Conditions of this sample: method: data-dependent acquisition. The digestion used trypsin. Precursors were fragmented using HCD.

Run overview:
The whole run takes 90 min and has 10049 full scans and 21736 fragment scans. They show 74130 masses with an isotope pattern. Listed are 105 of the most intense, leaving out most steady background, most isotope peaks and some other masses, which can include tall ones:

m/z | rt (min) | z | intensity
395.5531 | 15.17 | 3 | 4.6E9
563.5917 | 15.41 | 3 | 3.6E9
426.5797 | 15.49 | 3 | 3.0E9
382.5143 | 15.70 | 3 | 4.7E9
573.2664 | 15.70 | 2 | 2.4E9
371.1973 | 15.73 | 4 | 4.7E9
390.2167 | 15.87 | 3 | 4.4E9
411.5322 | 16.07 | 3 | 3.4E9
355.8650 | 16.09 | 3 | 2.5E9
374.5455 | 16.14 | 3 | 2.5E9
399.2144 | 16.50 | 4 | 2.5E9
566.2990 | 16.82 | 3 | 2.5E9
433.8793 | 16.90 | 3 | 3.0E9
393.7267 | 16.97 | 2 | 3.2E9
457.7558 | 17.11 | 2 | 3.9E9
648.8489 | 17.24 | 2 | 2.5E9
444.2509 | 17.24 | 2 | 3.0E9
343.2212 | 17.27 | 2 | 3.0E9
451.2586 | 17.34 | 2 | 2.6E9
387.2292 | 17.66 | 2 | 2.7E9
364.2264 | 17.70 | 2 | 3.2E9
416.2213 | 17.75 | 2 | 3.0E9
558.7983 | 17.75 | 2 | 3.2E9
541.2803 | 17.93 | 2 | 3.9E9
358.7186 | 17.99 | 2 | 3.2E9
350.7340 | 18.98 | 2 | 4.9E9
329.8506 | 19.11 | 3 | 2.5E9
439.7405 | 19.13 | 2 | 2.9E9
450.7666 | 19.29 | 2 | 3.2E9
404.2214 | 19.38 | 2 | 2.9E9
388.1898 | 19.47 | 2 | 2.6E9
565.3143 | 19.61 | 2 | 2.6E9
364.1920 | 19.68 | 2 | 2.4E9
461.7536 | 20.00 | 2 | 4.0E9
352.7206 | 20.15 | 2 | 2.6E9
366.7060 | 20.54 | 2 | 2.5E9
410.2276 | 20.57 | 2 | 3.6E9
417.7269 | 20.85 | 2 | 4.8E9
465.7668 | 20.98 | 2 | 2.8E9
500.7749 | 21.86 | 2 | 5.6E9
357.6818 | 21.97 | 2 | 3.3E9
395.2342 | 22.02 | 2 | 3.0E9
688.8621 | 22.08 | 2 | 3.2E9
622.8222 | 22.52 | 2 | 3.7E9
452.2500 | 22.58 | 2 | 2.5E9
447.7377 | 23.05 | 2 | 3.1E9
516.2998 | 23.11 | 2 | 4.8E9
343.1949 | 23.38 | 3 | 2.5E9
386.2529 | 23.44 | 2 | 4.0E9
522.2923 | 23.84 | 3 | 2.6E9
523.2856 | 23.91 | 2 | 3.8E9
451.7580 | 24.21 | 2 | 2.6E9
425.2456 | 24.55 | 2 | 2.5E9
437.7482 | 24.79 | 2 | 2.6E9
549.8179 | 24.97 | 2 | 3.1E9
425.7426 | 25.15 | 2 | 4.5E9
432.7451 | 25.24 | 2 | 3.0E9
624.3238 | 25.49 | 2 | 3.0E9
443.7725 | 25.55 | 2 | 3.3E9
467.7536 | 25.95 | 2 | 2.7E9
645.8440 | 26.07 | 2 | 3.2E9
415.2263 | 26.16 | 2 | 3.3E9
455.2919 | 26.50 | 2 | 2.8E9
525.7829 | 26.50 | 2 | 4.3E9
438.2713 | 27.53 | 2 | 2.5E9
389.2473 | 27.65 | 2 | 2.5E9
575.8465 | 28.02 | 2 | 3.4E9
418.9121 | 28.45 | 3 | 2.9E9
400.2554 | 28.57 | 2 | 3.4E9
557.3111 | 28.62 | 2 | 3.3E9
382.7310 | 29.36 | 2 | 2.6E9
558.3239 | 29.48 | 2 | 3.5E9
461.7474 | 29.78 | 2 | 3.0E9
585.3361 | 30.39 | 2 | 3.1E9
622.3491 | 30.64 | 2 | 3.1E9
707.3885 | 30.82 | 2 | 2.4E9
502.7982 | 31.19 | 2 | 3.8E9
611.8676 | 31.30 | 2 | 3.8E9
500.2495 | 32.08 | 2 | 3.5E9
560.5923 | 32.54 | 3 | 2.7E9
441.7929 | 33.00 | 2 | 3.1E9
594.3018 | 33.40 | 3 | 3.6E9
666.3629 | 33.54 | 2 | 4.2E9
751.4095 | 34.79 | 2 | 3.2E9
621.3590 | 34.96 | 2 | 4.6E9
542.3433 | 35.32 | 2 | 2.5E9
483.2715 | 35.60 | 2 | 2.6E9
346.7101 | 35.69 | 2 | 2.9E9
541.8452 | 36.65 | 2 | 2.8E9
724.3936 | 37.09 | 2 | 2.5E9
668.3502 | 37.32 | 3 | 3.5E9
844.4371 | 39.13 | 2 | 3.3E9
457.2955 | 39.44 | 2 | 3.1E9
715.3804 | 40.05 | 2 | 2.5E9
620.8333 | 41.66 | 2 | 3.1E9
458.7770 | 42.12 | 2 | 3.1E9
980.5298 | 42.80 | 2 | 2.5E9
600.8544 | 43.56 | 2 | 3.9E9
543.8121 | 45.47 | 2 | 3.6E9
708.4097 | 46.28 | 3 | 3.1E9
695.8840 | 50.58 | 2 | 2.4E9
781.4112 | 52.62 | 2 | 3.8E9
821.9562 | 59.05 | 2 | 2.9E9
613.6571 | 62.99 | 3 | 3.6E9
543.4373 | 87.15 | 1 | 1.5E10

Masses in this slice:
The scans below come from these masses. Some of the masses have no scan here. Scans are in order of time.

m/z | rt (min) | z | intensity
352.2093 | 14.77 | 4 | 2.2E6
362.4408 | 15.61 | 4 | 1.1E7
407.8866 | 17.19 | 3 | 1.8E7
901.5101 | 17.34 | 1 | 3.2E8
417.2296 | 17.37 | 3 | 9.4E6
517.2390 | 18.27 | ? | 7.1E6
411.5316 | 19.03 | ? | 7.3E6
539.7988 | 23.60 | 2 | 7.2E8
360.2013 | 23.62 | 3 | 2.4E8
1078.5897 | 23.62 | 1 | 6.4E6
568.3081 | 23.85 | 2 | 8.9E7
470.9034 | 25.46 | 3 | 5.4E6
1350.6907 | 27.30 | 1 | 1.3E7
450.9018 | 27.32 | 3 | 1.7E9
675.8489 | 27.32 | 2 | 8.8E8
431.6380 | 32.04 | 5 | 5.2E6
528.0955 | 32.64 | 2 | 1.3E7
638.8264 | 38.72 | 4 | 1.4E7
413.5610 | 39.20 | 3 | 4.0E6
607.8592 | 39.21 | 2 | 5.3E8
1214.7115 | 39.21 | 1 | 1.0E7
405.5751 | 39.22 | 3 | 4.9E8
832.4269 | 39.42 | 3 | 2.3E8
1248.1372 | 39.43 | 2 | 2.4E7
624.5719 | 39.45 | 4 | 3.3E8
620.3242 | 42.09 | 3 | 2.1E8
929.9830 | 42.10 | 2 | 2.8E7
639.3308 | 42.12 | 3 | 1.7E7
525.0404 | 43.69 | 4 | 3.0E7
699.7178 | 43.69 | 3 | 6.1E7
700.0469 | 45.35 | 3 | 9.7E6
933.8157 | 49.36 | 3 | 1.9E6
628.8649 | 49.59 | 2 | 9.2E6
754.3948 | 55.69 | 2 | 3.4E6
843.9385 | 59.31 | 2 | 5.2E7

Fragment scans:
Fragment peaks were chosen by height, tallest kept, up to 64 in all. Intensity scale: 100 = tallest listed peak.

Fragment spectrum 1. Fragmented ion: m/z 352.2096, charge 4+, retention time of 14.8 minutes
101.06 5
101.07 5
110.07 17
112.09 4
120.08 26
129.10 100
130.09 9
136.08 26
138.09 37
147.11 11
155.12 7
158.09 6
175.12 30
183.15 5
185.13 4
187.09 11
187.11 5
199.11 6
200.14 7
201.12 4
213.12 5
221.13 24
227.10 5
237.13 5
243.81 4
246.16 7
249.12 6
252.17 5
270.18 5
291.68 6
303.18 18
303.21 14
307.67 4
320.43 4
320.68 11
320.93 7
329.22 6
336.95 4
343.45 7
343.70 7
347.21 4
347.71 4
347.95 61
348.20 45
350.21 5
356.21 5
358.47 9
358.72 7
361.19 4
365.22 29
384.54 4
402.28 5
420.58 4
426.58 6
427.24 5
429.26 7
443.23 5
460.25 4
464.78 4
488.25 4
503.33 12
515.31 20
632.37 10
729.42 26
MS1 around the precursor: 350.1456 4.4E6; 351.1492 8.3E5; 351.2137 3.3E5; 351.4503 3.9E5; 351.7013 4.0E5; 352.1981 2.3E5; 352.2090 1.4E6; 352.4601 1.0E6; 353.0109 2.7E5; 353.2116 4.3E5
Peak annotations:
| m/z | ion |
|---|---|
| 175.12 | y1 |
| 303.21 | y2 |
| 402.28 | y3 |
| 503.33 | y4 |
| 252.17 | y4^2 |
| 632.37 | y5 |
| 729.42 | y6 |
| 365.22 | y6^2 |
| 243.81 | y6^3 |
| 429.26 | y7^2 |
| 464.78 | y8^2 |
| 515.31 | y9^2 |
| 426.58 | y11^3 |
| 158.09 | y1-NH3 |
| 356.21 | y6-H2O^2 |
| 213.12 | b2-NH3 |
| 460.25 | b4-H2O |
| 347.71 | precursor-H2O^4 |
| 347.95 | precursor-NH3^4 |
| 329.22 | int. TVK |
| 112.09 | immonium R-NH3 |
| 120.08 | immonium F |
| 348.20 | precursor-NH3^4 M+1 |
Sequence: KTFTAKPETVKR, almost certain

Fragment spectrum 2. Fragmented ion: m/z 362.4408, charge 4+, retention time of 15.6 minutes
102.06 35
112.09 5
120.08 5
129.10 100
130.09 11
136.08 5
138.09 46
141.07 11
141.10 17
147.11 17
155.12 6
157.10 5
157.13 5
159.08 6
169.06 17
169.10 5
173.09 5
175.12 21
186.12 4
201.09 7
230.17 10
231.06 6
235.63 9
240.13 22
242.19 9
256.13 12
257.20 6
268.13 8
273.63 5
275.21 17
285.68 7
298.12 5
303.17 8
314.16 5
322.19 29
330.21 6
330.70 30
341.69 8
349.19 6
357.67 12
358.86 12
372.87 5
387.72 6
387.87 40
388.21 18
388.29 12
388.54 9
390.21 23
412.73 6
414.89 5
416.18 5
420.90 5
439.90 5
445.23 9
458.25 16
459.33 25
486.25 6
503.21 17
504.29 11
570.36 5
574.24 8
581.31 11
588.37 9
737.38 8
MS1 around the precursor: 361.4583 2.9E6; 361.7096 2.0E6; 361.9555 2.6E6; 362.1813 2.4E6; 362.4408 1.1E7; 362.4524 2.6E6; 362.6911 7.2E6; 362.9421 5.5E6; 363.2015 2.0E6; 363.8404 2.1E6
Peak annotations:
| m/z | ion |
|---|---|
| 147.11 | y1 |
| 275.21 | y2 |
| 388.29 | y3 |
| 459.33 | y4 |
| 230.17 | y4^2 |
| 588.37 | y5 |
| 330.21 | y6^2 |
| 387.72 | y7^2 |
| 445.23 | y8^2 |
| 358.86 | y9^3 |
| 581.31 | y10^2 |
| 387.87 | y10^3 |
| 420.90 | y11^3 |
| 439.90 | y12^3 |
| 129.10 | y1-H2O |
| 130.09 | y1-NH3 |
| 257.20 | y2-H2O |
| 570.36 | y5-H2O |
| 285.68 | y5-H2O^2 |
| 169.06 | b2-H2O |
| 268.13 | b3-H2O |
| 102.06 | a1 |
| 159.08 | a2 |
| 416.18 | int. K[+57.0215]DD |
| 503.21 | int. SK[+57.0215]DD |
Sequence: EGVSK[+57.0215]DDAEALKK, more likely than not; alternatively EGVSKD[+57.0215]DAEALKK, less likely; alternatively [+57.0215]-EGVSKDDAEALKK, less likely
Too few site-determining ions to place the modification firmly.

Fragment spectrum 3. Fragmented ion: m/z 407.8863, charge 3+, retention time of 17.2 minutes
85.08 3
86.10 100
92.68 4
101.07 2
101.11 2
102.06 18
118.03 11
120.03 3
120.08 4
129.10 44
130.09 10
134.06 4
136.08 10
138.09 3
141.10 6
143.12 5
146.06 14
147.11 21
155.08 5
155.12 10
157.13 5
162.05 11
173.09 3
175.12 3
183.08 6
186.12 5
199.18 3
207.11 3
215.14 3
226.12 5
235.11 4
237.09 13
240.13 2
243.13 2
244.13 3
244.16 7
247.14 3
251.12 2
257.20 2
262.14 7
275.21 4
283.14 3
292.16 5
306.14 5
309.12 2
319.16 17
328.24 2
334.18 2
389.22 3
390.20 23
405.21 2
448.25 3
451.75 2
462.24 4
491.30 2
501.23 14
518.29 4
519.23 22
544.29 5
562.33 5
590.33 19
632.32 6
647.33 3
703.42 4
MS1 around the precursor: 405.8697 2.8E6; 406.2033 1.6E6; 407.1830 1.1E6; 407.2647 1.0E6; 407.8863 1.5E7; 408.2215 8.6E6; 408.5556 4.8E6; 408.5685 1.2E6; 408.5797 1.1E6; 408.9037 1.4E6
Peak annotations:
| m/z | ion |
|---|---|
| 147.11 | y1 |
| 262.14 | y2 |
| 319.16 | y3 |
| 390.20 | y4 |
| 519.23 | y5 |
| 632.32 | y6 |
| 186.12 | b1 |
| 448.25 | b3 |
| 590.33 | b5 |
| 703.42 | b6 |
| 129.10 | y1-H2O |
| 130.09 | y1-NH3 |
| 244.13 | y2-H2O |
| 501.23 | y5-H2O |
| 251.12 | y5-H2O^2 |
| 257.20 | a2 |
| 562.33 | a5 |
| 207.11 | int. YA-CO |
| 215.14 | int. IE-CO |
| 235.11 | int. YA |
| 243.13 | int. IE |
| 306.14 | int. YAA |
| 334.18 | int. VYA |
| 405.21 | int. VYAA |
| 86.10 | immonium L/I |
| 101.11 | immonium K |
| 102.06 | immonium E |
| 136.08 | immonium Y |
Sequence: [+57.0215]-KVYAAIEAGDK, about even; alternatively K[+57.0215]VYAAIEAGDK, less likely
Too few site-determining ions to place the modification firmly.

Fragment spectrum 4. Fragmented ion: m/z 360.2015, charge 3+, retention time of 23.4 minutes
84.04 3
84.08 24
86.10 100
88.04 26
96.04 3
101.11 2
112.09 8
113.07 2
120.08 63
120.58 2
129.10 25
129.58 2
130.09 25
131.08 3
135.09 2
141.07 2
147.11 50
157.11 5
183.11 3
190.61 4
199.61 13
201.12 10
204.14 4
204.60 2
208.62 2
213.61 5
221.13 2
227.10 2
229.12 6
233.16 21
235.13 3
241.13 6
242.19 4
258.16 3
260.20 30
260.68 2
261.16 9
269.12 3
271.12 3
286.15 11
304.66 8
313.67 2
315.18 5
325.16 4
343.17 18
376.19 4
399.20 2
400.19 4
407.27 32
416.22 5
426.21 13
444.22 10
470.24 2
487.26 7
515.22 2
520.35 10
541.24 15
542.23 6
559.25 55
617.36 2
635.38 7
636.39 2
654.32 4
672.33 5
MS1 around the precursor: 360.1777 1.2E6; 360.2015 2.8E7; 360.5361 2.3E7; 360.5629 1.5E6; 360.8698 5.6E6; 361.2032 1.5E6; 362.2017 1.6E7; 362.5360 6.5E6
Peak annotations:
| m/z | ion |
|---|---|
| 147.11 | y1 |
| 260.20 | y2 |
| 407.27 | y3 |
| 204.14 | y3^2 |
| 520.35 | y4 |
| 260.68 | y4^2 |
| 635.38 | y5 |
| 286.15 | b2 |
| 343.17 | b3 |
| 444.22 | b4 |
| 559.25 | b5 |
| 672.33 | b6 |
| 129.10 | y1-H2O |
| 130.09 | y1-NH3 |
| 242.19 | y2-H2O |
| 617.36 | y5-H2O |
| 269.12 | b2-NH3 |
| 325.16 | b3-H2O |
| 426.21 | b4-H2O |
| 213.61 | b4-H2O^2 |
| 541.24 | b5-H2O |
| 271.12 | b5-H2O^2 |
| 654.32 | b6-H2O |
| 258.16 | a2 |
| 315.18 | a3 |
| 416.22 | a4 |
| 201.12 | int. DL-CO |
| 229.12 | int. DL |
| 233.16 | int. LF-CO |
| 261.16 | int. LF |
| 376.19 | int. DLF |
| 84.04 | immonium E-H2O |
| 84.08 | immonium K-NH3 |
| 86.10 | immonium L/I |
| 88.04 | immonium D |
| 101.11 | immonium K |
| 112.09 | immonium R-NH3 |
| 120.08 | immonium F |
Sequence: REGTDLFLK, almost certain

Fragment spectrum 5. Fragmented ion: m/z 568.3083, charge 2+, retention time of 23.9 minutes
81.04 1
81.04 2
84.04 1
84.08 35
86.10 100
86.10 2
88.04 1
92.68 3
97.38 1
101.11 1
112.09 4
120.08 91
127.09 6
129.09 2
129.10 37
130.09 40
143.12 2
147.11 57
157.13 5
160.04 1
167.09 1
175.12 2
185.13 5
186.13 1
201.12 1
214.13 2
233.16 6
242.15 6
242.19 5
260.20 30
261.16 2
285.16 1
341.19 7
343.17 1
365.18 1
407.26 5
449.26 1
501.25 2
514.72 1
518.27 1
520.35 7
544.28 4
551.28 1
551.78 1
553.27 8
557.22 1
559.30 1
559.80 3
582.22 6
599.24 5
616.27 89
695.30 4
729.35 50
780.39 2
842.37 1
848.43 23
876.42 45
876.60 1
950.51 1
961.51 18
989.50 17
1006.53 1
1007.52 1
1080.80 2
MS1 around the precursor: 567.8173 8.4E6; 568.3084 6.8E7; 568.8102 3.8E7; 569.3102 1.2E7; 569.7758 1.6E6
Peak annotations:
| m/z | ion |
|---|---|
| 147.11 | y1 |
| 260.20 | y2 |
| 407.26 | y3 |
| 520.35 | y4 |
| 214.13 | b1 |
| 343.17 | b2 |
| 616.27 | b5 |
| 729.35 | b6 |
| 365.18 | b6^2 |
| 876.42 | b7 |
| 989.50 | b8 |
| 129.10 | y1-H2O |
| 130.09 | y1-NH3 |
| 242.19 | y2-H2O |
| 599.24 | b5-NH3 |
| 186.13 | a1 |
| 848.43 | a7 |
| 961.51 | a8 |
| 559.30 | precursor-H2O^2 |
| 559.80 | precursor-NH3^2 |
| 233.16 | int. LF-CO |
| 261.16 | int. LF |
| 84.04 | immonium E-H2O |
| 84.08 | immonium K-NH3 |
| 86.10 | immonium L/I |
| 88.04 | immonium D |
| 101.11 | immonium K |
| 112.09 | immonium R-NH3 |
| 120.08 | immonium F |
Sequence: [+57.0215]-REGTDLFLK, about even; alternatively RE[+57.0215]GTDLFLK, less likely
Too few site-determining ions to place the modification firmly.

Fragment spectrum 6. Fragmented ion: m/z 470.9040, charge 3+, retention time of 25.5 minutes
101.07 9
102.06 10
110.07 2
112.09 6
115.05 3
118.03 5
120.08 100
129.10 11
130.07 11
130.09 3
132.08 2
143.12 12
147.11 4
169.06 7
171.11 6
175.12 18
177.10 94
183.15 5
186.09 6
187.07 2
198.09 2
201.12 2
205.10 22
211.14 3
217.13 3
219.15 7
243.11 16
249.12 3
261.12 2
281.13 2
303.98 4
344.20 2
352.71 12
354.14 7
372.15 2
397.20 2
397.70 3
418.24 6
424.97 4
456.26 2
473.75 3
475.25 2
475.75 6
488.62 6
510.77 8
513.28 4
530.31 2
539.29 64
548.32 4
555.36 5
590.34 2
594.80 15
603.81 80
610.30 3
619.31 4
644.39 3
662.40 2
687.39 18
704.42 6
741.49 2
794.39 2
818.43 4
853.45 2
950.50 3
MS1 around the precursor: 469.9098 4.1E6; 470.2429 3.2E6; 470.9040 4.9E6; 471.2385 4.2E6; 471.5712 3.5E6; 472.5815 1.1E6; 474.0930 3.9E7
Peak annotations:
| m/z | ion |
|---|---|
| 175.12 | y1 |
| 704.42 | y5 |
| 352.71 | y5^2 |
| 418.24 | y6^2 |
| 510.77 | y8^2 |
| 539.29 | y9^2 |
| 603.81 | y10^2 |
| 205.10 | b2 |
| 590.34 | y4-NH3 |
| 687.39 | y5-NH3 |
| 344.20 | y5-NH3^2 |
| 818.43 | y6-NH3 |
| 473.75 | y7-NH3^2 |
| 594.80 | y10-H2O^2 |
| 177.10 | a2 |
| 115.05 | int. GG |
| 169.06 | int. EG-H2O |
| 183.15 | int. PL-CO |
| 186.09 | int. GQ |
| 187.07 | int. EG |
| 211.14 | int. PL |
| 243.11 | int. GGQ |
| 372.15 | int. EGGQ |
| 530.31 | int. PLYR |
| 101.07 | immonium Q |
| 102.06 | immonium E |
| 112.09 | immonium R-NH3 |
| 120.08 | immonium F |
Sequence: GFEGGQMPLYRR, highly likely; alternatively GFEGGQMPIYRR, less likely
The I/L forms fit the peaks equally well.

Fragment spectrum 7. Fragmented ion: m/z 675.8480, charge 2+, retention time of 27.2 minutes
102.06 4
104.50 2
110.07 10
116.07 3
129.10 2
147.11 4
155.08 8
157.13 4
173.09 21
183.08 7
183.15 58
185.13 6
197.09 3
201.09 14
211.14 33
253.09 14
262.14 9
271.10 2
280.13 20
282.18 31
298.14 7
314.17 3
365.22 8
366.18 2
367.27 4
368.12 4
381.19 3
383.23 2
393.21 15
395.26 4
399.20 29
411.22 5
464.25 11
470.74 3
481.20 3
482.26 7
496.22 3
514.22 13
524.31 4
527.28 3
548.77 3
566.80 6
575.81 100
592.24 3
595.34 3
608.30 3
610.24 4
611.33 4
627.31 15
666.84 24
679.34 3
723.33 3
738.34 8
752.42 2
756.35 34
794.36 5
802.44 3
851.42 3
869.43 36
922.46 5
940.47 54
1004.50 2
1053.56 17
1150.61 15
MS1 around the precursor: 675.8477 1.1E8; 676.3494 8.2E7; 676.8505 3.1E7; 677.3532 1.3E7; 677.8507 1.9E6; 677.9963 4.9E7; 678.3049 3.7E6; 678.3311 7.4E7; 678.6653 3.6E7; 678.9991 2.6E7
Peak annotations:
| m/z | ion |
|---|---|
| 147.11 | y1 |
| 262.14 | y2 |
| 399.20 | y3 |
| 514.22 | y4 |
| 627.31 | y5 |
| 756.35 | y6 |
| 869.43 | y7 |
| 940.47 | y8 |
| 470.74 | y8^2 |
| 1053.56 | y9 |
| 527.28 | y9^2 |
| 1150.61 | y10 |
| 575.81 | y10^2 |
| 611.33 | y11^2 |
| 201.09 | b2 |
| 298.14 | b3 |
| 411.22 | b4 |
| 482.26 | b5 |
| 595.34 | b6 |
| 129.10 | y1-H2O |
| 381.19 | y3-H2O |
| 496.22 | y4-H2O |
| 738.34 | y6-H2O |
| 851.42 | y7-H2O |
| 922.46 | y8-H2O |
| 566.80 | y10-H2O^2 |
| 183.08 | b2-H2O |
| 280.13 | b3-H2O |
| 393.21 | b4-H2O |
| 464.25 | b5-H2O |
| 102.06 | a1 |
| 173.09 | a2 |
| 383.23 | a4 |
| 666.84 | precursor-H2O^2 |
| 157.13 | int. LA-CO |
| 183.15 | int. PL-CO |
| 185.13 | int. LA |
| 211.14 | int. PL |
| 253.09 | int. DH |
| 282.18 | int. APL |
| 314.17 | int. AIE |
| 366.18 | int. LDH |
| 368.12 | int. DHD |
| 395.26 | int. PLAI |
| 481.20 | int. LDHD |
| 524.31 | int. PLAIE |
| 110.07 | immonium H |
Sequence: EAPLAIELDHDK, almost certain

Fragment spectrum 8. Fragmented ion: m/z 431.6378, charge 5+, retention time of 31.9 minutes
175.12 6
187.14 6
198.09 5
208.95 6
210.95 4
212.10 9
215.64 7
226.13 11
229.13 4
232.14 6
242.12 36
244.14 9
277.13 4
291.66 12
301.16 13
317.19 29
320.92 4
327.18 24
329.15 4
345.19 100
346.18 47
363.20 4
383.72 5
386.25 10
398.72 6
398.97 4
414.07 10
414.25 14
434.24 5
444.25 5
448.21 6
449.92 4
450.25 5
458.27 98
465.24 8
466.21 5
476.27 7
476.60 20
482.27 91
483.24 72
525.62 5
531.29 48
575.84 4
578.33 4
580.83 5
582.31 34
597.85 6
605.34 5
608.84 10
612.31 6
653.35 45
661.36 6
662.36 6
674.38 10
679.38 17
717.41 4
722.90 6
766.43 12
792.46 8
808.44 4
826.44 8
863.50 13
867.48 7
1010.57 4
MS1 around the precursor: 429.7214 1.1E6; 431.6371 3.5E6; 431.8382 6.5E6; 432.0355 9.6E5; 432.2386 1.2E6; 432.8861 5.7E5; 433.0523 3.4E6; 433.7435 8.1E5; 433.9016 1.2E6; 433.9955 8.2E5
Peak annotations: none
Sequence: not identified

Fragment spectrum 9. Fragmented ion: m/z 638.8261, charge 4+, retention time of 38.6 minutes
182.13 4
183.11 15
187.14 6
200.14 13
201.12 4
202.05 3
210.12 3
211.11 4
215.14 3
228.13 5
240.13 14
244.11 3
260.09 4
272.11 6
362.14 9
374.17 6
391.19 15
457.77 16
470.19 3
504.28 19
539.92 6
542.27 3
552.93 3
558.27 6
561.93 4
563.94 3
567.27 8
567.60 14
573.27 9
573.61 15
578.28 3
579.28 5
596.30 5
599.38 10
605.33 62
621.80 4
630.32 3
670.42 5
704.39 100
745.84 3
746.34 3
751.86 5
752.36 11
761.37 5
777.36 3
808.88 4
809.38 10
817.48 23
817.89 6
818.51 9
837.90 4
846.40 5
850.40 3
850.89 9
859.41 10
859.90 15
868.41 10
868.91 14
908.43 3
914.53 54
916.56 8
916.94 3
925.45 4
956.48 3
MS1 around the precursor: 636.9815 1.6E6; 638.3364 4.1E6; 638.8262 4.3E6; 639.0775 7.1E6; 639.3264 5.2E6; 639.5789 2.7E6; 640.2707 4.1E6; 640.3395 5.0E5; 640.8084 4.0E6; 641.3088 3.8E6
Peak annotations:
| m/z | ion |
|---|---|
| 391.19 | y3 |
| 504.28 | y4 |
| 605.33 | y5 |
| 704.39 | y6 |
| 817.48 | y7 |
| 228.13 | b2 |
| 817.89 | b15^2 |
| 868.41 | b16^2 |
| 579.28 | b16^3 |
| 374.17 | y3-NH3 |
| 210.12 | b2-H2O |
| 211.11 | b2-NH3 |
| 470.19 | b5-NH3 |
| 777.36 | b8-NH3 |
| 542.27 | b10-H2O^2 |
| 578.28 | b11-NH3^2 |
| 621.80 | b12-NH3^2 |
| 751.86 | b14-H2O^2 |
| 752.36 | b14-NH3^2 |
| 808.88 | b15-H2O^2 |
| 809.38 | b15-NH3^2 |
| 859.41 | b16-H2O^2 |
| 859.90 | b16-NH3^2 |
| 200.14 | a2 |
| 183.11 | int. VT-H2O |
| 187.14 | int. TI-CO |
| 201.12 | int. VT |
| 215.14 | int. TI |
| 260.09 | int. SDG |
| 868.91 | b16^2 M+1 |
Sequence: QVSDGVAHIH[+57.0215]ASFNNTIVTITDR, less likely; alternatively QVSDGVAH[+57.0215]IHASFNNTIVTITDR, less likely
Too few site-determining ions to place the modification firmly.

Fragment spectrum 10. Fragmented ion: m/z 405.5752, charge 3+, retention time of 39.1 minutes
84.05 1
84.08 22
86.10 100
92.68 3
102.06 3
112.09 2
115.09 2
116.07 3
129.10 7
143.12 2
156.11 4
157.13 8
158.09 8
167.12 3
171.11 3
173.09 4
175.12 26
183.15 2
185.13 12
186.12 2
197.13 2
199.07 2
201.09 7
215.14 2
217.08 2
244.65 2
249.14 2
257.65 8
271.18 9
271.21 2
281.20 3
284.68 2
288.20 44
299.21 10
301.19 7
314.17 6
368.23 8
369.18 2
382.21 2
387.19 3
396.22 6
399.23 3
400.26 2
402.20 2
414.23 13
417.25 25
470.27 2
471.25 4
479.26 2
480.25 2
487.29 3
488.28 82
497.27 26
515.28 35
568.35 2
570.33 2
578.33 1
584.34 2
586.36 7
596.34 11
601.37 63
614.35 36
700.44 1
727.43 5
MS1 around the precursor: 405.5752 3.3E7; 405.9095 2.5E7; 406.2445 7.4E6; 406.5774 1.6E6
Peak annotations:
| m/z | ion |
|---|---|
| 175.12 | y1 |
| 288.20 | y2 |
| 417.25 | y3 |
| 488.28 | y4 |
| 244.65 | y4^2 |
| 601.37 | y5 |
| 301.19 | y5^2 |
| 700.44 | y6 |
| 186.12 | b2 |
| 299.21 | b3 |
| 414.23 | b4 |
| 515.28 | b5 |
| 614.35 | b6 |
| 727.43 | b7 |
| 158.09 | y1-NH3 |
| 271.18 | y2-NH3 |
| 399.23 | y3-H2O |
| 470.27 | y4-H2O |
| 471.25 | y4-NH3 |
| 584.34 | y5-NH3 |
| 281.20 | b3-H2O |
| 396.22 | b4-H2O |
| 497.27 | b5-H2O |
| 249.14 | b5-H2O^2 |
| 596.34 | b6-H2O |
| 271.21 | a3 |
| 487.29 | a5 |
| 586.36 | a6 |
| 143.12 | int. GI-CO |
| 157.13 | int. LA-CO |
| 171.11 | int. GI |
| 173.09 | int. AE-CO |
| 185.13 | int. LA |
| 199.07 | int. DT-H2O |
| 201.09 | int. AE |
| 217.08 | int. DT |
| 314.17 | int. LAE |
| 387.19 | int. GIDT |
| 84.05 | immonium E-H2O |
| 84.08 | immonium K-NH3 |
| 86.10 | immonium L/I |
| 102.06 | immonium E |
| 112.09 | immonium R-NH3 |
Sequence: KGIDTVLAELR, almost certain

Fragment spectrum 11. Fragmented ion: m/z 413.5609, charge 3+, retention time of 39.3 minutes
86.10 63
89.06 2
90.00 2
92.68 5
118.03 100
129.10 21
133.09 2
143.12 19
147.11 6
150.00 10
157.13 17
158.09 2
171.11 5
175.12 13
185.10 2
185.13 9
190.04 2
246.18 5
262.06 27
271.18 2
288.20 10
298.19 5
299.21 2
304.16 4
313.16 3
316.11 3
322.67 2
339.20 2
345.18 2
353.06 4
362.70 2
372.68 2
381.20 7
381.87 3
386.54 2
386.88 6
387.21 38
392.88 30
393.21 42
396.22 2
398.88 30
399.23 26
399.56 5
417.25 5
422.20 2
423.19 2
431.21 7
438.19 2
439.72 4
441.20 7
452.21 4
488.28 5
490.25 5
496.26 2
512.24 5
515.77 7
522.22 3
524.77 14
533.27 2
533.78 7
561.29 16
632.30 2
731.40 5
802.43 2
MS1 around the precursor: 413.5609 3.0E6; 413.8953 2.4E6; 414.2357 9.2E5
Compared with scan 10, this peptide measures about 23.96 Da heavier. Recurring here: scan 10's b3, y1 and y2. Shifted by that mass, divided by the ion's charge: that scan's y3 to 441.20, y4 to 512.24, y5^2 to 313.16.
Peak annotations:
| m/z | ion |
|---|---|
| 175.12 | y1 |
| 288.20 | y2 |
| 441.20 | y3 |
| 512.24 | y4 |
| 313.16 | y5^2 |
| 362.70 | y6^2 |
| 299.21 | b3 |
| 158.09 | y1-NH3 |
| 271.18 | y2-NH3 |
| 423.19 | y3-H2O |
| 304.16 | y5-H2O^2 |
| 396.22 | b4-H2O |
| 86.10 | immonium L/I |
Sequence: KGIDTVLAELR + an aluminium ion in place of three protons (+23.958 Da) (site open), more likely than not

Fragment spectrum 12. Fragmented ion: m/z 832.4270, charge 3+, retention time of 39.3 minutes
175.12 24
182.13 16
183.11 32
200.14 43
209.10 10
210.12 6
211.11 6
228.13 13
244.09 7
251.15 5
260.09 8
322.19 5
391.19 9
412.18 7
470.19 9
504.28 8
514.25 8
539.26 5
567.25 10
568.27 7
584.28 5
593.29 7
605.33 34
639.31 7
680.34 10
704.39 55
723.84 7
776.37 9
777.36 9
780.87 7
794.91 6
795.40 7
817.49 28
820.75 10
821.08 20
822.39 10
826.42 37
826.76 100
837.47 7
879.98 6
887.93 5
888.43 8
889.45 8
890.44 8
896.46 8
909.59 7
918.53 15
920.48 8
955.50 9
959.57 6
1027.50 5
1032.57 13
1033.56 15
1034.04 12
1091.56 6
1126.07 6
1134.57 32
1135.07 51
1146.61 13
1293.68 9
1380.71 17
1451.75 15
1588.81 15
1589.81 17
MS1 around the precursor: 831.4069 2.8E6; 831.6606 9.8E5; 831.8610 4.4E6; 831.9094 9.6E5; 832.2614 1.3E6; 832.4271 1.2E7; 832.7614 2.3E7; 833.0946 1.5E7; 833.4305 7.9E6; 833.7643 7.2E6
Peak annotations:
| m/z | ion |
|---|---|
| 175.12 | y1 |
| 391.19 | y3 |
| 504.28 | y4 |
| 605.33 | y5 |
| 704.39 | y6 |
| 918.53 | y8 |
| 1032.57 | y9 |
| 1146.61 | y10 |
| 1293.68 | y11 |
| 1380.71 | y12 |
| 1451.75 | y13 |
| 1588.81 | y14 |
| 794.91 | y14^2 |
| 955.50 | y17^2 |
| 1134.57 | y21^2 |
| 228.13 | b2 |
| 1126.07 | y21-NH3^2 |
| 210.12 | b2-H2O |
| 211.11 | b2-NH3 |
| 412.18 | b4-H2O |
| 470.19 | b5-NH3 |
| 639.31 | b7-H2O |
| 776.37 | b8-H2O |
| 777.36 | b8-NH3 |
| 889.45 | b9-H2O |
| 890.44 | b9-NH3 |
| 1027.50 | b10-NH3 |
| 514.25 | b10-NH3^2 |
| 593.29 | b12-NH3^2 |
| 723.84 | b14-NH3^2 |
| 780.87 | b15-NH3^2 |
| 887.93 | b17-NH3^2 |
| 200.14 | a2 |
| 826.42 | precursor-H2O^3 |
| 826.76 | precursor-NH3^3 |
| 209.10 | int. AH |
| 251.15 | int. HI |
| 260.09 | int. SDG |
| 322.19 | int. AHI |
| 795.40 | y14^2 M+1 |
| 888.43 | b17-NH3^2 M+1 |
| 1135.07 | y21^2 M+1 |
| 1589.81 | y14 M+1 |
Sequence: QVSDGVAHIHASFNNTIVTITDR, almost certain

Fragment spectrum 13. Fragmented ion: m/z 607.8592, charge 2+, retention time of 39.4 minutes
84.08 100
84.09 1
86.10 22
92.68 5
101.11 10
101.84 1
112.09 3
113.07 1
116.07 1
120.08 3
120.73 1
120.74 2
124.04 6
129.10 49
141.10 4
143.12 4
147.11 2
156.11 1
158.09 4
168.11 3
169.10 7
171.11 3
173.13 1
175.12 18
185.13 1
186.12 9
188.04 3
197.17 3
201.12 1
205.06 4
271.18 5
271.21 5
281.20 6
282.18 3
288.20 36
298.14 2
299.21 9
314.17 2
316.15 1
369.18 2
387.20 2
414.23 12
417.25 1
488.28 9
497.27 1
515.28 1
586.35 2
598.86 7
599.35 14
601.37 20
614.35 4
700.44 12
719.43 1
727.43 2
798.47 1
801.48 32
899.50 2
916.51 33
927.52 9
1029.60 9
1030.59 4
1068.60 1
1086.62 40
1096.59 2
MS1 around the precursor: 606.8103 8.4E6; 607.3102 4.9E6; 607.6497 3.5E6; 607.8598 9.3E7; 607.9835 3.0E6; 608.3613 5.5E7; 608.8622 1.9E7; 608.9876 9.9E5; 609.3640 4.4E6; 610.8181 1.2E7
The same neutral mass as scan 10, in a different charge state and at about the same time. The peaks in common include scan 10's b6, b7, y1, y2, y3, y4, y5 and y6.
Peak annotations:
| m/z | ion |
|---|---|
| 175.12 | y1 |
| 288.20 | y2 |
| 417.25 | y3 |
| 488.28 | y4 |
| 601.37 | y5 |
| 700.44 | y6 |
| 801.48 | y7 |
| 916.51 | y8 |
| 1029.60 | y9 |
| 1086.62 | y10 |
| 186.12 | b2 |
| 299.21 | b3 |
| 414.23 | b4 |
| 515.28 | b5 |
| 614.35 | b6 |
| 727.43 | b7 |
| 798.47 | b8 |
| 927.52 | b9 |
| 158.09 | y1-NH3 |
| 271.18 | y2-NH3 |
| 1068.60 | y10-H2O |
| 168.11 | b2-H2O |
| 169.10 | b2-NH3 |
| 281.20 | b3-H2O |
| 282.18 | b3-NH3 |
| 497.27 | b5-H2O |
| 101.11 | a1 |
| 271.21 | a3 |
| 598.86 | precursor-H2O^2 |
| 599.35 | precursor-NH3^2 |
| 143.12 | int. GI-CO |
| 171.11 | int. GI |
| 173.13 | int. TV-CO |
| 185.13 | int. LA |
| 201.12 | int. TV |
| 298.14 | int. DTV-H2O |
| 314.17 | int. LAE |
| 316.15 | int. DTV |
| 84.08 | immonium K-NH3 |
| 86.10 | immonium L/I |
| 112.09 | immonium R-NH3 |
Sequence: KGIDTVLAELR, almost certain

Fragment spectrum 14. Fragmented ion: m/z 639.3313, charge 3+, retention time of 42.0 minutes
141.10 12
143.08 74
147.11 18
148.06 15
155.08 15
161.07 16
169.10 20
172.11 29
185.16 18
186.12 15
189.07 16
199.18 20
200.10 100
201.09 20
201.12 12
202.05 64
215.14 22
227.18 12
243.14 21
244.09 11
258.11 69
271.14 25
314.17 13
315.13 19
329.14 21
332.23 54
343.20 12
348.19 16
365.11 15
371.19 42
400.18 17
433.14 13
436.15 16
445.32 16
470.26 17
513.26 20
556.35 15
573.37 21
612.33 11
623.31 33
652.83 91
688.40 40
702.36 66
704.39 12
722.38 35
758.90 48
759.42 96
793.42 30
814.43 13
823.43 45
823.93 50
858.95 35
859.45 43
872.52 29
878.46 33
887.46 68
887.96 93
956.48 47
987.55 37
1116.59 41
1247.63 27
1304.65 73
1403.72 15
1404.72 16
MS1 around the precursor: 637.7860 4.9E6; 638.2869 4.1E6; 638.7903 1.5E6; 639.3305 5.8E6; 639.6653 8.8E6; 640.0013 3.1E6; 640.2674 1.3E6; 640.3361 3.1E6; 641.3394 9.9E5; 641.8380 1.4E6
Peak annotations:
| m/z | ion |
|---|---|
| 147.11 | y1 |
| 332.23 | y2 |
| 445.32 | y3 |
| 573.37 | y4 |
| 688.40 | y5 |
| 872.52 | y7 |
| 987.55 | y8 |
| 1116.59 | y9 |
| 1247.63 | y10 |
| 1304.65 | y11 |
| 652.83 | y11^2 |
| 1403.72 | y12 |
| 702.36 | y12^2 |
| 758.90 | y13^2 |
| 823.43 | y14^2 |
| 858.95 | y15^2 |
| 887.46 | y16^2 |
| 143.08 | b2 |
| 200.10 | b3 |
| 271.14 | b4 |
| 400.18 | b5 |
| 513.26 | b6 |
| 612.33 | b7 |
| 556.35 | y4-NH3 |
| 814.43 | y14-H2O^2 |
| 172.11 | a3 |
| 243.14 | a4 |
| 161.07 | int. GM-CO |
| 189.07 | int. GM |
| 201.09 | int. AE |
| 244.09 | int. DQ |
| 258.11 | int. GAE |
| 314.17 | int. AEL |
| 315.13 | int. ADQ |
| 329.14 | int. AGAE |
| 371.19 | int. GAEL |
| 433.14 | int. GMED |
| 823.93 | y14^2 M+1 |
| 859.45 | y15^2 M+1 |
| 887.96 | y16^2 M+1 |
| 1404.72 | y12 M+1 |
Sequence: AAGAELVGMEDLADQIK[+57.0215]K, highly likely

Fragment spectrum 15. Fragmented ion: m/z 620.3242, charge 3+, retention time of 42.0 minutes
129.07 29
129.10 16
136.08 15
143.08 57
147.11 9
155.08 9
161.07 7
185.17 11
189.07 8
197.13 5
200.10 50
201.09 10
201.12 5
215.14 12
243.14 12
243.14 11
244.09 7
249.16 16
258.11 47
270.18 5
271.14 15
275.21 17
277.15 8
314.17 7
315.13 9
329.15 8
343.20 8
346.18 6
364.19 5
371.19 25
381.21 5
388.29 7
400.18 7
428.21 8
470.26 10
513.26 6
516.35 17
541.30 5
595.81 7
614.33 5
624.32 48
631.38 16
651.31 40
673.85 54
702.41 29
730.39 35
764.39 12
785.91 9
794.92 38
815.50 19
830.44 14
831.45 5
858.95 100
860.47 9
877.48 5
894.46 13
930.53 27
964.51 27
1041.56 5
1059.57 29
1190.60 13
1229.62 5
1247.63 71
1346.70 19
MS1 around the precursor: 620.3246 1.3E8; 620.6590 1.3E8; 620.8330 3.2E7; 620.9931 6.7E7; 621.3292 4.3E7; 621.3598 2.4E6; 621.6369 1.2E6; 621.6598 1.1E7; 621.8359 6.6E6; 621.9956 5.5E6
Relative to scan 14, the neutral mass is about 57.02 Da lighter. The peaks in common include scan 14's b2, b3, b4, b5 and y1. Moved by the same mass: that scan's y2 to 275.21, y3 to 388.29, y4 to 516.35, y5 to 631.38, y7 to 815.50.
Peak annotations:
| m/z | ion |
|---|---|
| 147.11 | y1 |
| 275.21 | y2 |
| 388.29 | y3 |
| 516.35 | y4 |
| 631.38 | y5 |
| 702.41 | y6 |
| 815.50 | y7 |
| 930.53 | y8 |
| 1059.57 | y9 |
| 1190.60 | y10 |
| 595.81 | y10^2 |
| 1247.63 | y11 |
| 624.32 | y11^2 |
| 1346.70 | y12 |
| 673.85 | y12^2 |
| 730.39 | y13^2 |
| 794.92 | y14^2 |
| 830.44 | y15^2 |
| 858.95 | y16^2 |
| 894.46 | y17^2 |
| 143.08 | b2 |
| 200.10 | b3 |
| 271.14 | b4 |
| 400.18 | b5 |
| 129.10 | y1-H2O |
| 343.20 | y6-NH3^2 |
| 1041.56 | y9-H2O |
| 1229.62 | y11-H2O |
| 785.91 | y14-H2O^2 |
| 129.07 | int. AG |
| 161.07 | int. GM-CO |
| 189.07 | int. GM |
| 201.09 | int. AE |
| 244.09 | int. DQ |
| 258.11 | int. GAE |
| 270.18 | int. LVG |
| 314.17 | int. AEL |
| 315.13 | int. ADQ |
| 329.15 | int. AGAE |
| 371.19 | int. GAEL |
| 428.21 | int. LADQ |
Sequence: AAGAELVGMEDLADQIKK, almost certain
Probable second peptide in the scan: YLSLLPYTDR, 2+, precursor 620.83. Ions: b2 277.15, b3 364.19, y5 651.31, y6 764.39, y7 877.48, y8 964.51

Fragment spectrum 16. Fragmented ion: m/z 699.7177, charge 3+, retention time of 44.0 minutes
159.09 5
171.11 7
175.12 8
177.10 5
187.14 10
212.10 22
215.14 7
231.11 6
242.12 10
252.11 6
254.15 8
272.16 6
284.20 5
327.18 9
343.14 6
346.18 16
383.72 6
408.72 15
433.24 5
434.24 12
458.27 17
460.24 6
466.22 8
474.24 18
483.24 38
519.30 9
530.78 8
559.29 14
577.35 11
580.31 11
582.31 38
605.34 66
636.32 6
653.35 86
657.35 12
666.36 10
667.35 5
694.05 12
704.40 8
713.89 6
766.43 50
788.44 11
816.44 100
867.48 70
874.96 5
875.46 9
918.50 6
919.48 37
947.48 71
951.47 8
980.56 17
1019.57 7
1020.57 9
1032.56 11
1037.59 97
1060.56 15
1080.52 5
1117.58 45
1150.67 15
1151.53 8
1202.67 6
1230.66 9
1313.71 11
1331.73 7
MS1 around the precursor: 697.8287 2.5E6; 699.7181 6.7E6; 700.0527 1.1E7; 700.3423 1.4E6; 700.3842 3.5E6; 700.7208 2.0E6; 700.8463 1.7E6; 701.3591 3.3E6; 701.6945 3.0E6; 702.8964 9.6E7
Peak annotations:
| m/z | ion |
|---|---|
| 175.12 | y1 |
| 346.18 | y3 |
| 483.24 | y4 |
| 242.12 | y4^2 |
| 582.31 | y5 |
| 653.35 | y6 |
| 327.18 | y6^2 |
| 766.43 | y7 |
| 383.72 | y7^2 |
| 867.48 | y8 |
| 434.24 | y8^2 |
| 980.56 | y9 |
| 1037.59 | y10 |
| 519.30 | y10^2 |
| 1150.67 | y11 |
| 458.27 | b4 |
| 605.34 | b5 |
| 816.44 | b7 |
| 408.72 | b7^2 |
| 947.48 | b8 |
| 474.24 | b8^2 |
| 1060.56 | b9 |
| 530.78 | b9^2 |
| 1117.58 | b10 |
| 559.29 | b10^2 |
| 1230.66 | b11 |
| 666.36 | b12^2 |
| 466.22 | y4-NH3 |
| 636.32 | y6-NH3 |
| 1019.57 | y10-H2O |
| 1020.57 | y10-NH3 |
| 918.50 | y17-H2O^2 |
| 1313.71 | b12-H2O |
| 657.35 | b12-H2O^2 |
| 713.89 | b13-H2O^2 |
| 577.35 | a5 |
| 788.44 | a7 |
| 919.48 | a8 |
| 1032.56 | a9 |
| 1202.67 | a11 |
| 694.05 | precursor-NH3^3 |
| 171.11 | int. IG |
| 187.14 | int. TI-CO |
| 212.10 | int. PN |
| 215.14 | int. TI |
| 252.11 | int. HN |
| 254.15 | int. GLT-H2O |
| 272.16 | int. GLT |
| 284.20 | int. IGL |
| 343.14 | int. PNM |
Sequence: RSTIFPNMIGLTIAVHNGR, almost certain

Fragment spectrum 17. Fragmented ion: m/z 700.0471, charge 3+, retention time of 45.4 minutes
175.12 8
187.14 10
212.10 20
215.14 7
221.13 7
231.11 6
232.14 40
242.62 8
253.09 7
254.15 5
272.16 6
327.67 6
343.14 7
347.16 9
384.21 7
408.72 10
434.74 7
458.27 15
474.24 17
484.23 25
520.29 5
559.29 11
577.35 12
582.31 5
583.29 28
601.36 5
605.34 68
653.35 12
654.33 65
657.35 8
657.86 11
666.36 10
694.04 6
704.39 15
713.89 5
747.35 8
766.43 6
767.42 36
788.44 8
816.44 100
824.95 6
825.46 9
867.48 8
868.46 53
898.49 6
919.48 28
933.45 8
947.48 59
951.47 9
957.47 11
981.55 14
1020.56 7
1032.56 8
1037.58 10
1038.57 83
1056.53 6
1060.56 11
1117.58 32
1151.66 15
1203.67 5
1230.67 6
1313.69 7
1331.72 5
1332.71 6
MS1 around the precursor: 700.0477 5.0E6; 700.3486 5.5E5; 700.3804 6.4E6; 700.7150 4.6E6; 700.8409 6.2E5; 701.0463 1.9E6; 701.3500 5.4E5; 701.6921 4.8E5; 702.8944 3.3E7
Against scan 16, this peptide measures about 0.99 Da heavier. Shared peaks include scan 16's b8, b8^2, b9, b10, b10^2, b11, b12^2 and y1. Moved by the same mass, divided by the ion's charge: that scan's y3 to 347.16, y4 to 484.23, y4^2 to 242.62, y5 to 583.29, y6 to 654.33.
Peak annotations:
| m/z | ion |
|---|---|
| 175.12 | y1 |
| 232.14 | y2 |
| 347.16 | y3 |
| 484.23 | y4 |
| 242.62 | y4^2 |
| 583.29 | y5 |
| 654.33 | y6 |
| 327.67 | y6^2 |
| 767.42 | y7 |
| 384.21 | y7^2 |
| 868.46 | y8 |
| 434.74 | y8^2 |
| 981.55 | y9 |
| 1038.57 | y10 |
| 1151.66 | y11 |
| 458.27 | b4 |
| 605.34 | b5 |
| 816.44 | b7 |
| 408.72 | b7^2 |
| 947.48 | b8 |
| 474.24 | b8^2 |
| 1060.56 | b9 |
| 1117.58 | b10 |
| 559.29 | b10^2 |
| 1230.67 | b11 |
| 1331.72 | b12 |
| 666.36 | b12^2 |
| 1020.56 | y10-H2O |
| 919.48 | y17-NH3^2 |
| 221.13 | b4-NH3^2 |
| 657.35 | b12-H2O^2 |
| 713.89 | b13-H2O^2 |
| 867.48 | b16-H2O^2 |
| 577.35 | a5 |
| 788.44 | a7 |
| 1032.56 | a9 |
| 694.04 | precursor-H2O^3 |
| 187.14 | int. TI-CO |
| 212.10 | int. PN |
| 215.14 | int. TI |
| 253.09 | int. HN[+0.9840] |
| 254.15 | int. GLT-H2O |
| 272.16 | int. GLT |
| 343.14 | int. PNM |
| 657.86 | b12-H2O^2 M+1 |
Sequence: RSTIFPNMIGLTIAVHN[+0.9840]GR, almost certain

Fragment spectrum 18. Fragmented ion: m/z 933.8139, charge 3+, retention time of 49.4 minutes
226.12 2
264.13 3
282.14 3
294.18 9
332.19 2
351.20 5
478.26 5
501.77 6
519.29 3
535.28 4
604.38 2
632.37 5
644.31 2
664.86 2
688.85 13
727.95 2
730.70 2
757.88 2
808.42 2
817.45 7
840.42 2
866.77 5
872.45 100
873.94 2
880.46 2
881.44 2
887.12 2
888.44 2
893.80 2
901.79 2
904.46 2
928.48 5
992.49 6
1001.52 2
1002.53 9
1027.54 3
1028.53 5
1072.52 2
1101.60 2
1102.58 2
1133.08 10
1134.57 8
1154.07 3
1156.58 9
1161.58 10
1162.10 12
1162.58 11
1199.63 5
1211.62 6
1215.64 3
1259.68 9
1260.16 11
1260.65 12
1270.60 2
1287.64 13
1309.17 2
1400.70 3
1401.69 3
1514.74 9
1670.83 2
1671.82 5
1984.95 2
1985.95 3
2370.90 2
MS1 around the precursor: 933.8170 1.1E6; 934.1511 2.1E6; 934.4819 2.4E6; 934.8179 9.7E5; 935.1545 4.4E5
Peak annotations:
| m/z | ion |
|---|---|
| 880.46 | y7 |
| 1027.54 | y8 |
| 1156.58 | y9 |
| 644.31 | y10^2 |
| 1400.70 | y11 |
| 1514.74 | y12 |
| 757.88 | y12^2 |
| 1670.83 | y14 |
| 992.49 | y17^2 |
| 1133.08 | y20^2 |
| 1161.58 | y21^2 |
| 872.45 | y24^3 |
| 282.14 | b3 |
| 478.26 | b5 |
| 535.28 | b6 |
| 1270.60 | y10-NH3 |
| 264.13 | b3-H2O |
| 1401.69 | y11 M+1 |
Sequence: PSPPVGPALGQQGVNIMEFC[+57.0215]KAFNAK[+42.0106], about even

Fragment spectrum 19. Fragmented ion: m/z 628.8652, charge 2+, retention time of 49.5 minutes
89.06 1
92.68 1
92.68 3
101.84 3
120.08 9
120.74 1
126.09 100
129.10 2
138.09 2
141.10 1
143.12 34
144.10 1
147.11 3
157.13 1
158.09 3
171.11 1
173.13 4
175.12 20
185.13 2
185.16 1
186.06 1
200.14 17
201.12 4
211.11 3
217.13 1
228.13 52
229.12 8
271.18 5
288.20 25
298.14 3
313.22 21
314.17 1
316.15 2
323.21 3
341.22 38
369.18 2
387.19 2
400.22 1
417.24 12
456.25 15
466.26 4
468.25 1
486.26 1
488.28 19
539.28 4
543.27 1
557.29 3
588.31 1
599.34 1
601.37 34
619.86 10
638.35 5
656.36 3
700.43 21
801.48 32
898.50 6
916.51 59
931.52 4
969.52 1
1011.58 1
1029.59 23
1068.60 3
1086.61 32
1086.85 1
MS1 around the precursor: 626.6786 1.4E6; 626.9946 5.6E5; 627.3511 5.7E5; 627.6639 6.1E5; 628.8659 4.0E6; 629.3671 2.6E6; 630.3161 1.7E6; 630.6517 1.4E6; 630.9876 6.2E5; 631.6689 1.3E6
Relative to scan 13, this peptide measures about 42.01 Da heavier. The peaks in common include scan 13's y3, y4, y5, y6, y7, y8, y9 and y10. Shifted by that mass: scan 13's b2 to 228.13, b3 to 341.22, b4 to 456.25, b5 to 557.29, b6 to 656.36.
Peak annotations:
| m/z | ion |
|---|---|
| 175.12 | y1 |
| 288.20 | y2 |
| 417.24 | y3 |
| 488.28 | y4 |
| 601.37 | y5 |
| 700.43 | y6 |
| 801.48 | y7 |
| 916.51 | y8 |
| 1029.59 | y9 |
| 1086.61 | y10 |
| 228.13 | b2 |
| 341.22 | b3 |
| 456.25 | b4 |
| 557.29 | b5 |
| 656.36 | b6 |
| 969.52 | b9 |
| 158.09 | y1-NH3 |
| 271.18 | y2-NH3 |
| 400.22 | y3-NH3 |
| 898.50 | y8-H2O |
| 1011.58 | y9-H2O |
| 1068.60 | y10-H2O |
| 211.11 | b2-NH3 |
| 323.21 | b3-H2O |
| 539.28 | b5-H2O |
| 638.35 | b6-H2O |
| 143.12 | a1 |
| 200.14 | a2 |
| 313.22 | a3 |
| 619.86 | precursor-H2O^2 |
| 157.13 | int. LA-CO |
| 171.11 | int. GI |
| 173.13 | int. TV-CO |
| 185.13 | int. LA |
| 201.12 | int. TV |
| 229.12 | int. ID |
| 298.14 | int. DTV-H2O |
| 314.17 | int. LAE |
| 316.15 | int. DTV |
| 387.19 | int. GIDT |
| 126.09 | immonium K(ac)-NH3 |
Sequence: K[+42.0106]GIDTVLAELR, highly likely

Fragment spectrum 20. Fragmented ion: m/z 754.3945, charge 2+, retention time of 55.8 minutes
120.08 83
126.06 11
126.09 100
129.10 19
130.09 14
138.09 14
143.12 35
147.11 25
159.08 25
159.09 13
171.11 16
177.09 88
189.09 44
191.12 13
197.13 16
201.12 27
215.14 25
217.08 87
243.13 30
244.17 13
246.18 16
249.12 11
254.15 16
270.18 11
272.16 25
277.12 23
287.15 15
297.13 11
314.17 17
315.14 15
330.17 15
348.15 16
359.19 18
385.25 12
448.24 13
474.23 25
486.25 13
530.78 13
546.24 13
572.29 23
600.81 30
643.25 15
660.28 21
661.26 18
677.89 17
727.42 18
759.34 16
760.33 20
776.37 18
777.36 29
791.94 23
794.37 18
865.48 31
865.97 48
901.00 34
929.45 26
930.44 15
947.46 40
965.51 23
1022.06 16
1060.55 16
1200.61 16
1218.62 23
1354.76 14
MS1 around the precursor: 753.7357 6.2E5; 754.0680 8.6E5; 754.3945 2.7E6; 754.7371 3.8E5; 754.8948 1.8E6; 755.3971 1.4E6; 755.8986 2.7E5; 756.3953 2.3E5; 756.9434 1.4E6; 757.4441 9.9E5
Peak annotations:
| m/z | ion |
|---|---|
| 177.09 | y2 |
| 448.24 | y5 |
| 315.14 | b2 |
| 777.36 | b6 |
| 947.46 | b7 |
| 474.23 | b7^2 |
| 1060.55 | b8 |
| 530.78 | b8^2 |
| 1218.62 | b10 |
| 159.08 | y2-H2O |
| 272.16 | y3-H2O |
| 297.13 | b2-H2O |
| 546.24 | b4-NH3 |
| 660.28 | b5-H2O |
| 661.26 | b5-NH3 |
| 759.34 | b6-H2O |
| 760.33 | b6-NH3 |
| 929.45 | b7-H2O |
| 930.44 | b7-NH3 |
| 572.29 | b9-H2O^2 |
| 1200.61 | b10-H2O |
| 600.81 | b10-H2O^2 |
| 287.15 | a2 |
| 171.11 | int. GI |
| 189.09 | int. TD-CO |
| 197.13 | int. IT-H2O |
| 201.12 | int. IS |
| 215.14 | int. IT |
| 217.08 | int. TD |
| 249.12 | int. FT |
| 270.18 | int. VK[+42.0106] |
| 359.19 | int. TGIS |
| 385.25 | int. K[+42.0106]IT |
| 486.25 | int. TDVK[+42.0106] |
| 120.08 | immonium F |
| 126.09 | immonium K(ac)-NH3 |
| 143.12 | immonium K(ac) |
| 159.09 | immonium W |
Sequence: QWFTDVK[+42.0106]ITGISA, highly likely

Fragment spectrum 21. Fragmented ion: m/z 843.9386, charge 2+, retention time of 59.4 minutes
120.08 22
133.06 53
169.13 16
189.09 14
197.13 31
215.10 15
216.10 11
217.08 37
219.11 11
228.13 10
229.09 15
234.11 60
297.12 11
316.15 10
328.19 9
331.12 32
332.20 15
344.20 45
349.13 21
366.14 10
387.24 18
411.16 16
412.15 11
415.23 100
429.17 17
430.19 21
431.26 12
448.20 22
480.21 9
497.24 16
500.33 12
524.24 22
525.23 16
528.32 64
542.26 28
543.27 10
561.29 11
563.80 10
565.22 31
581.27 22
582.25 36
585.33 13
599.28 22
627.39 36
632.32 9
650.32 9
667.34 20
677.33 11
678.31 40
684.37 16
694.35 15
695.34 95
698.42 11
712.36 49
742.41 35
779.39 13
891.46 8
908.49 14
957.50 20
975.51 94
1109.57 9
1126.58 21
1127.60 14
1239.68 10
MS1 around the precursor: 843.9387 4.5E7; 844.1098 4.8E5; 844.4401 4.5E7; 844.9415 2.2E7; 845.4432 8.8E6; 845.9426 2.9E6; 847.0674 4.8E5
Peak annotations:
| m/z | ion |
|---|---|
| 133.06 | y1 |
| 234.11 | y2 |
| 349.13 | y3 |
| 448.20 | y4 |
| 561.29 | y5 |
| 632.32 | y6 |
| 779.39 | y7 |
| 975.51 | y9 |
| 429.17 | b4 |
| 542.26 | b5 |
| 599.28 | b6 |
| 712.36 | b7 |
| 1126.58 | b11 |
| 1239.68 | b12 |
| 216.10 | y2-H2O |
| 217.08 | y2-NH3 |
| 331.12 | y3-H2O |
| 430.19 | y4-H2O |
| 957.50 | y9-H2O |
| 1127.60 | y11-H2O |
| 297.12 | b3-H2O |
| 411.16 | b4-H2O |
| 412.15 | b4-NH3 |
| 524.24 | b5-H2O |
| 525.23 | b5-NH3 |
| 581.27 | b6-H2O |
| 582.25 | b6-NH3 |
| 694.35 | b7-H2O |
| 695.34 | b7-NH3 |
| 891.46 | b9-NH3 |
| 1109.57 | b11-NH3 |
| 684.37 | a7 |
| 169.13 | int. PV-CO |
| 197.13 | int. PV |
| 215.10 | int. VD |
| 219.11 | int. FA |
| 228.13 | int. NL |
| 229.09 | int. NN |
| 316.15 | int. VDT |
| 328.19 | int. IVD |
| 332.20 | int. FAI |
| 344.20 | int. PVF |
| 415.23 | int. PVFA |
| 431.26 | int. VFAI |
| 528.32 | int. PVFAI |
| 627.39 | int. PVFAIV |
| 120.08 | immonium F |
Sequence: EANNLGIPVFAIVDTN, almost certain

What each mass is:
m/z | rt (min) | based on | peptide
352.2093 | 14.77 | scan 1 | KTFTAKPETVKR
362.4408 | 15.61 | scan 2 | EGVSK[+57.0215]DDAEALKK (site uncertain)
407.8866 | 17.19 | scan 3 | [+57.0215]-KVYAAIEAGDK (site uncertain)
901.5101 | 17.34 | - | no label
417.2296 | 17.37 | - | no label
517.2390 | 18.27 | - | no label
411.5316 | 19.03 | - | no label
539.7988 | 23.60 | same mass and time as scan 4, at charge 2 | REGTDLFLK
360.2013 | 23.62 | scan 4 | REGTDLFLK
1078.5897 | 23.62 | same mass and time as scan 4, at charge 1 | REGTDLFLK
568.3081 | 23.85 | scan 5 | [+57.0215]-REGTDLFLK (only a guess)
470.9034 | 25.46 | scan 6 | GFEGGQMPLYRR
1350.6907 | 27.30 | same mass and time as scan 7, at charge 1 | EAPLAIELDHDK
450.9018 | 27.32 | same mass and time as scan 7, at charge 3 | EAPLAIELDHDK
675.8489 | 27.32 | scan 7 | EAPLAIELDHDK
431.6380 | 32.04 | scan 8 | no label
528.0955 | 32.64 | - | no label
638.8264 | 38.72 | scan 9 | QVSDGVAHIH[+57.0215]ASFNNTIVTITDR (only a guess)
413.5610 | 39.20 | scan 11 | KGIDTVLAELR plus an aluminium ion in place of three protons (+23.958 Da), site not determined (uncertain)
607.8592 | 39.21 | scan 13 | KGIDTVLAELR
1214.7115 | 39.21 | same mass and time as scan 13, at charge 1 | KGIDTVLAELR
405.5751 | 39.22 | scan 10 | KGIDTVLAELR
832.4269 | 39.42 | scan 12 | QVSDGVAHIHASFNNTIVTITDR
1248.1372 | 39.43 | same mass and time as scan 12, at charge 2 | QVSDGVAHIHASFNNTIVTITDR
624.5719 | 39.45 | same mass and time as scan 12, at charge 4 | QVSDGVAHIHASFNNTIVTITDR
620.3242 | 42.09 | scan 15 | AAGAELVGMEDLADQIKK
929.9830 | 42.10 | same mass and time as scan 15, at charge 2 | AAGAELVGMEDLADQIKK
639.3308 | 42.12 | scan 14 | AAGAELVGMEDLADQIK[+57.0215]K
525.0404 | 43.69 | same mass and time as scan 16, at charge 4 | RSTIFPNMIGLTIAVHNGR
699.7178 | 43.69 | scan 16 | RSTIFPNMIGLTIAVHNGR
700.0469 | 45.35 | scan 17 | RSTIFPNMIGLTIAVHN[+0.9840]GR
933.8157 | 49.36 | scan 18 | PSPPVGPALGQQGVNIMEFC[+57.0215]KAFNAK[+42.0106] (uncertain)
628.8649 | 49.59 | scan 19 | K[+42.0106]GIDTVLAELR
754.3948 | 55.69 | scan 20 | QWFTDVK[+42.0106]ITGISA
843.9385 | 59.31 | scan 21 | EANNLGIPVFAIVDTN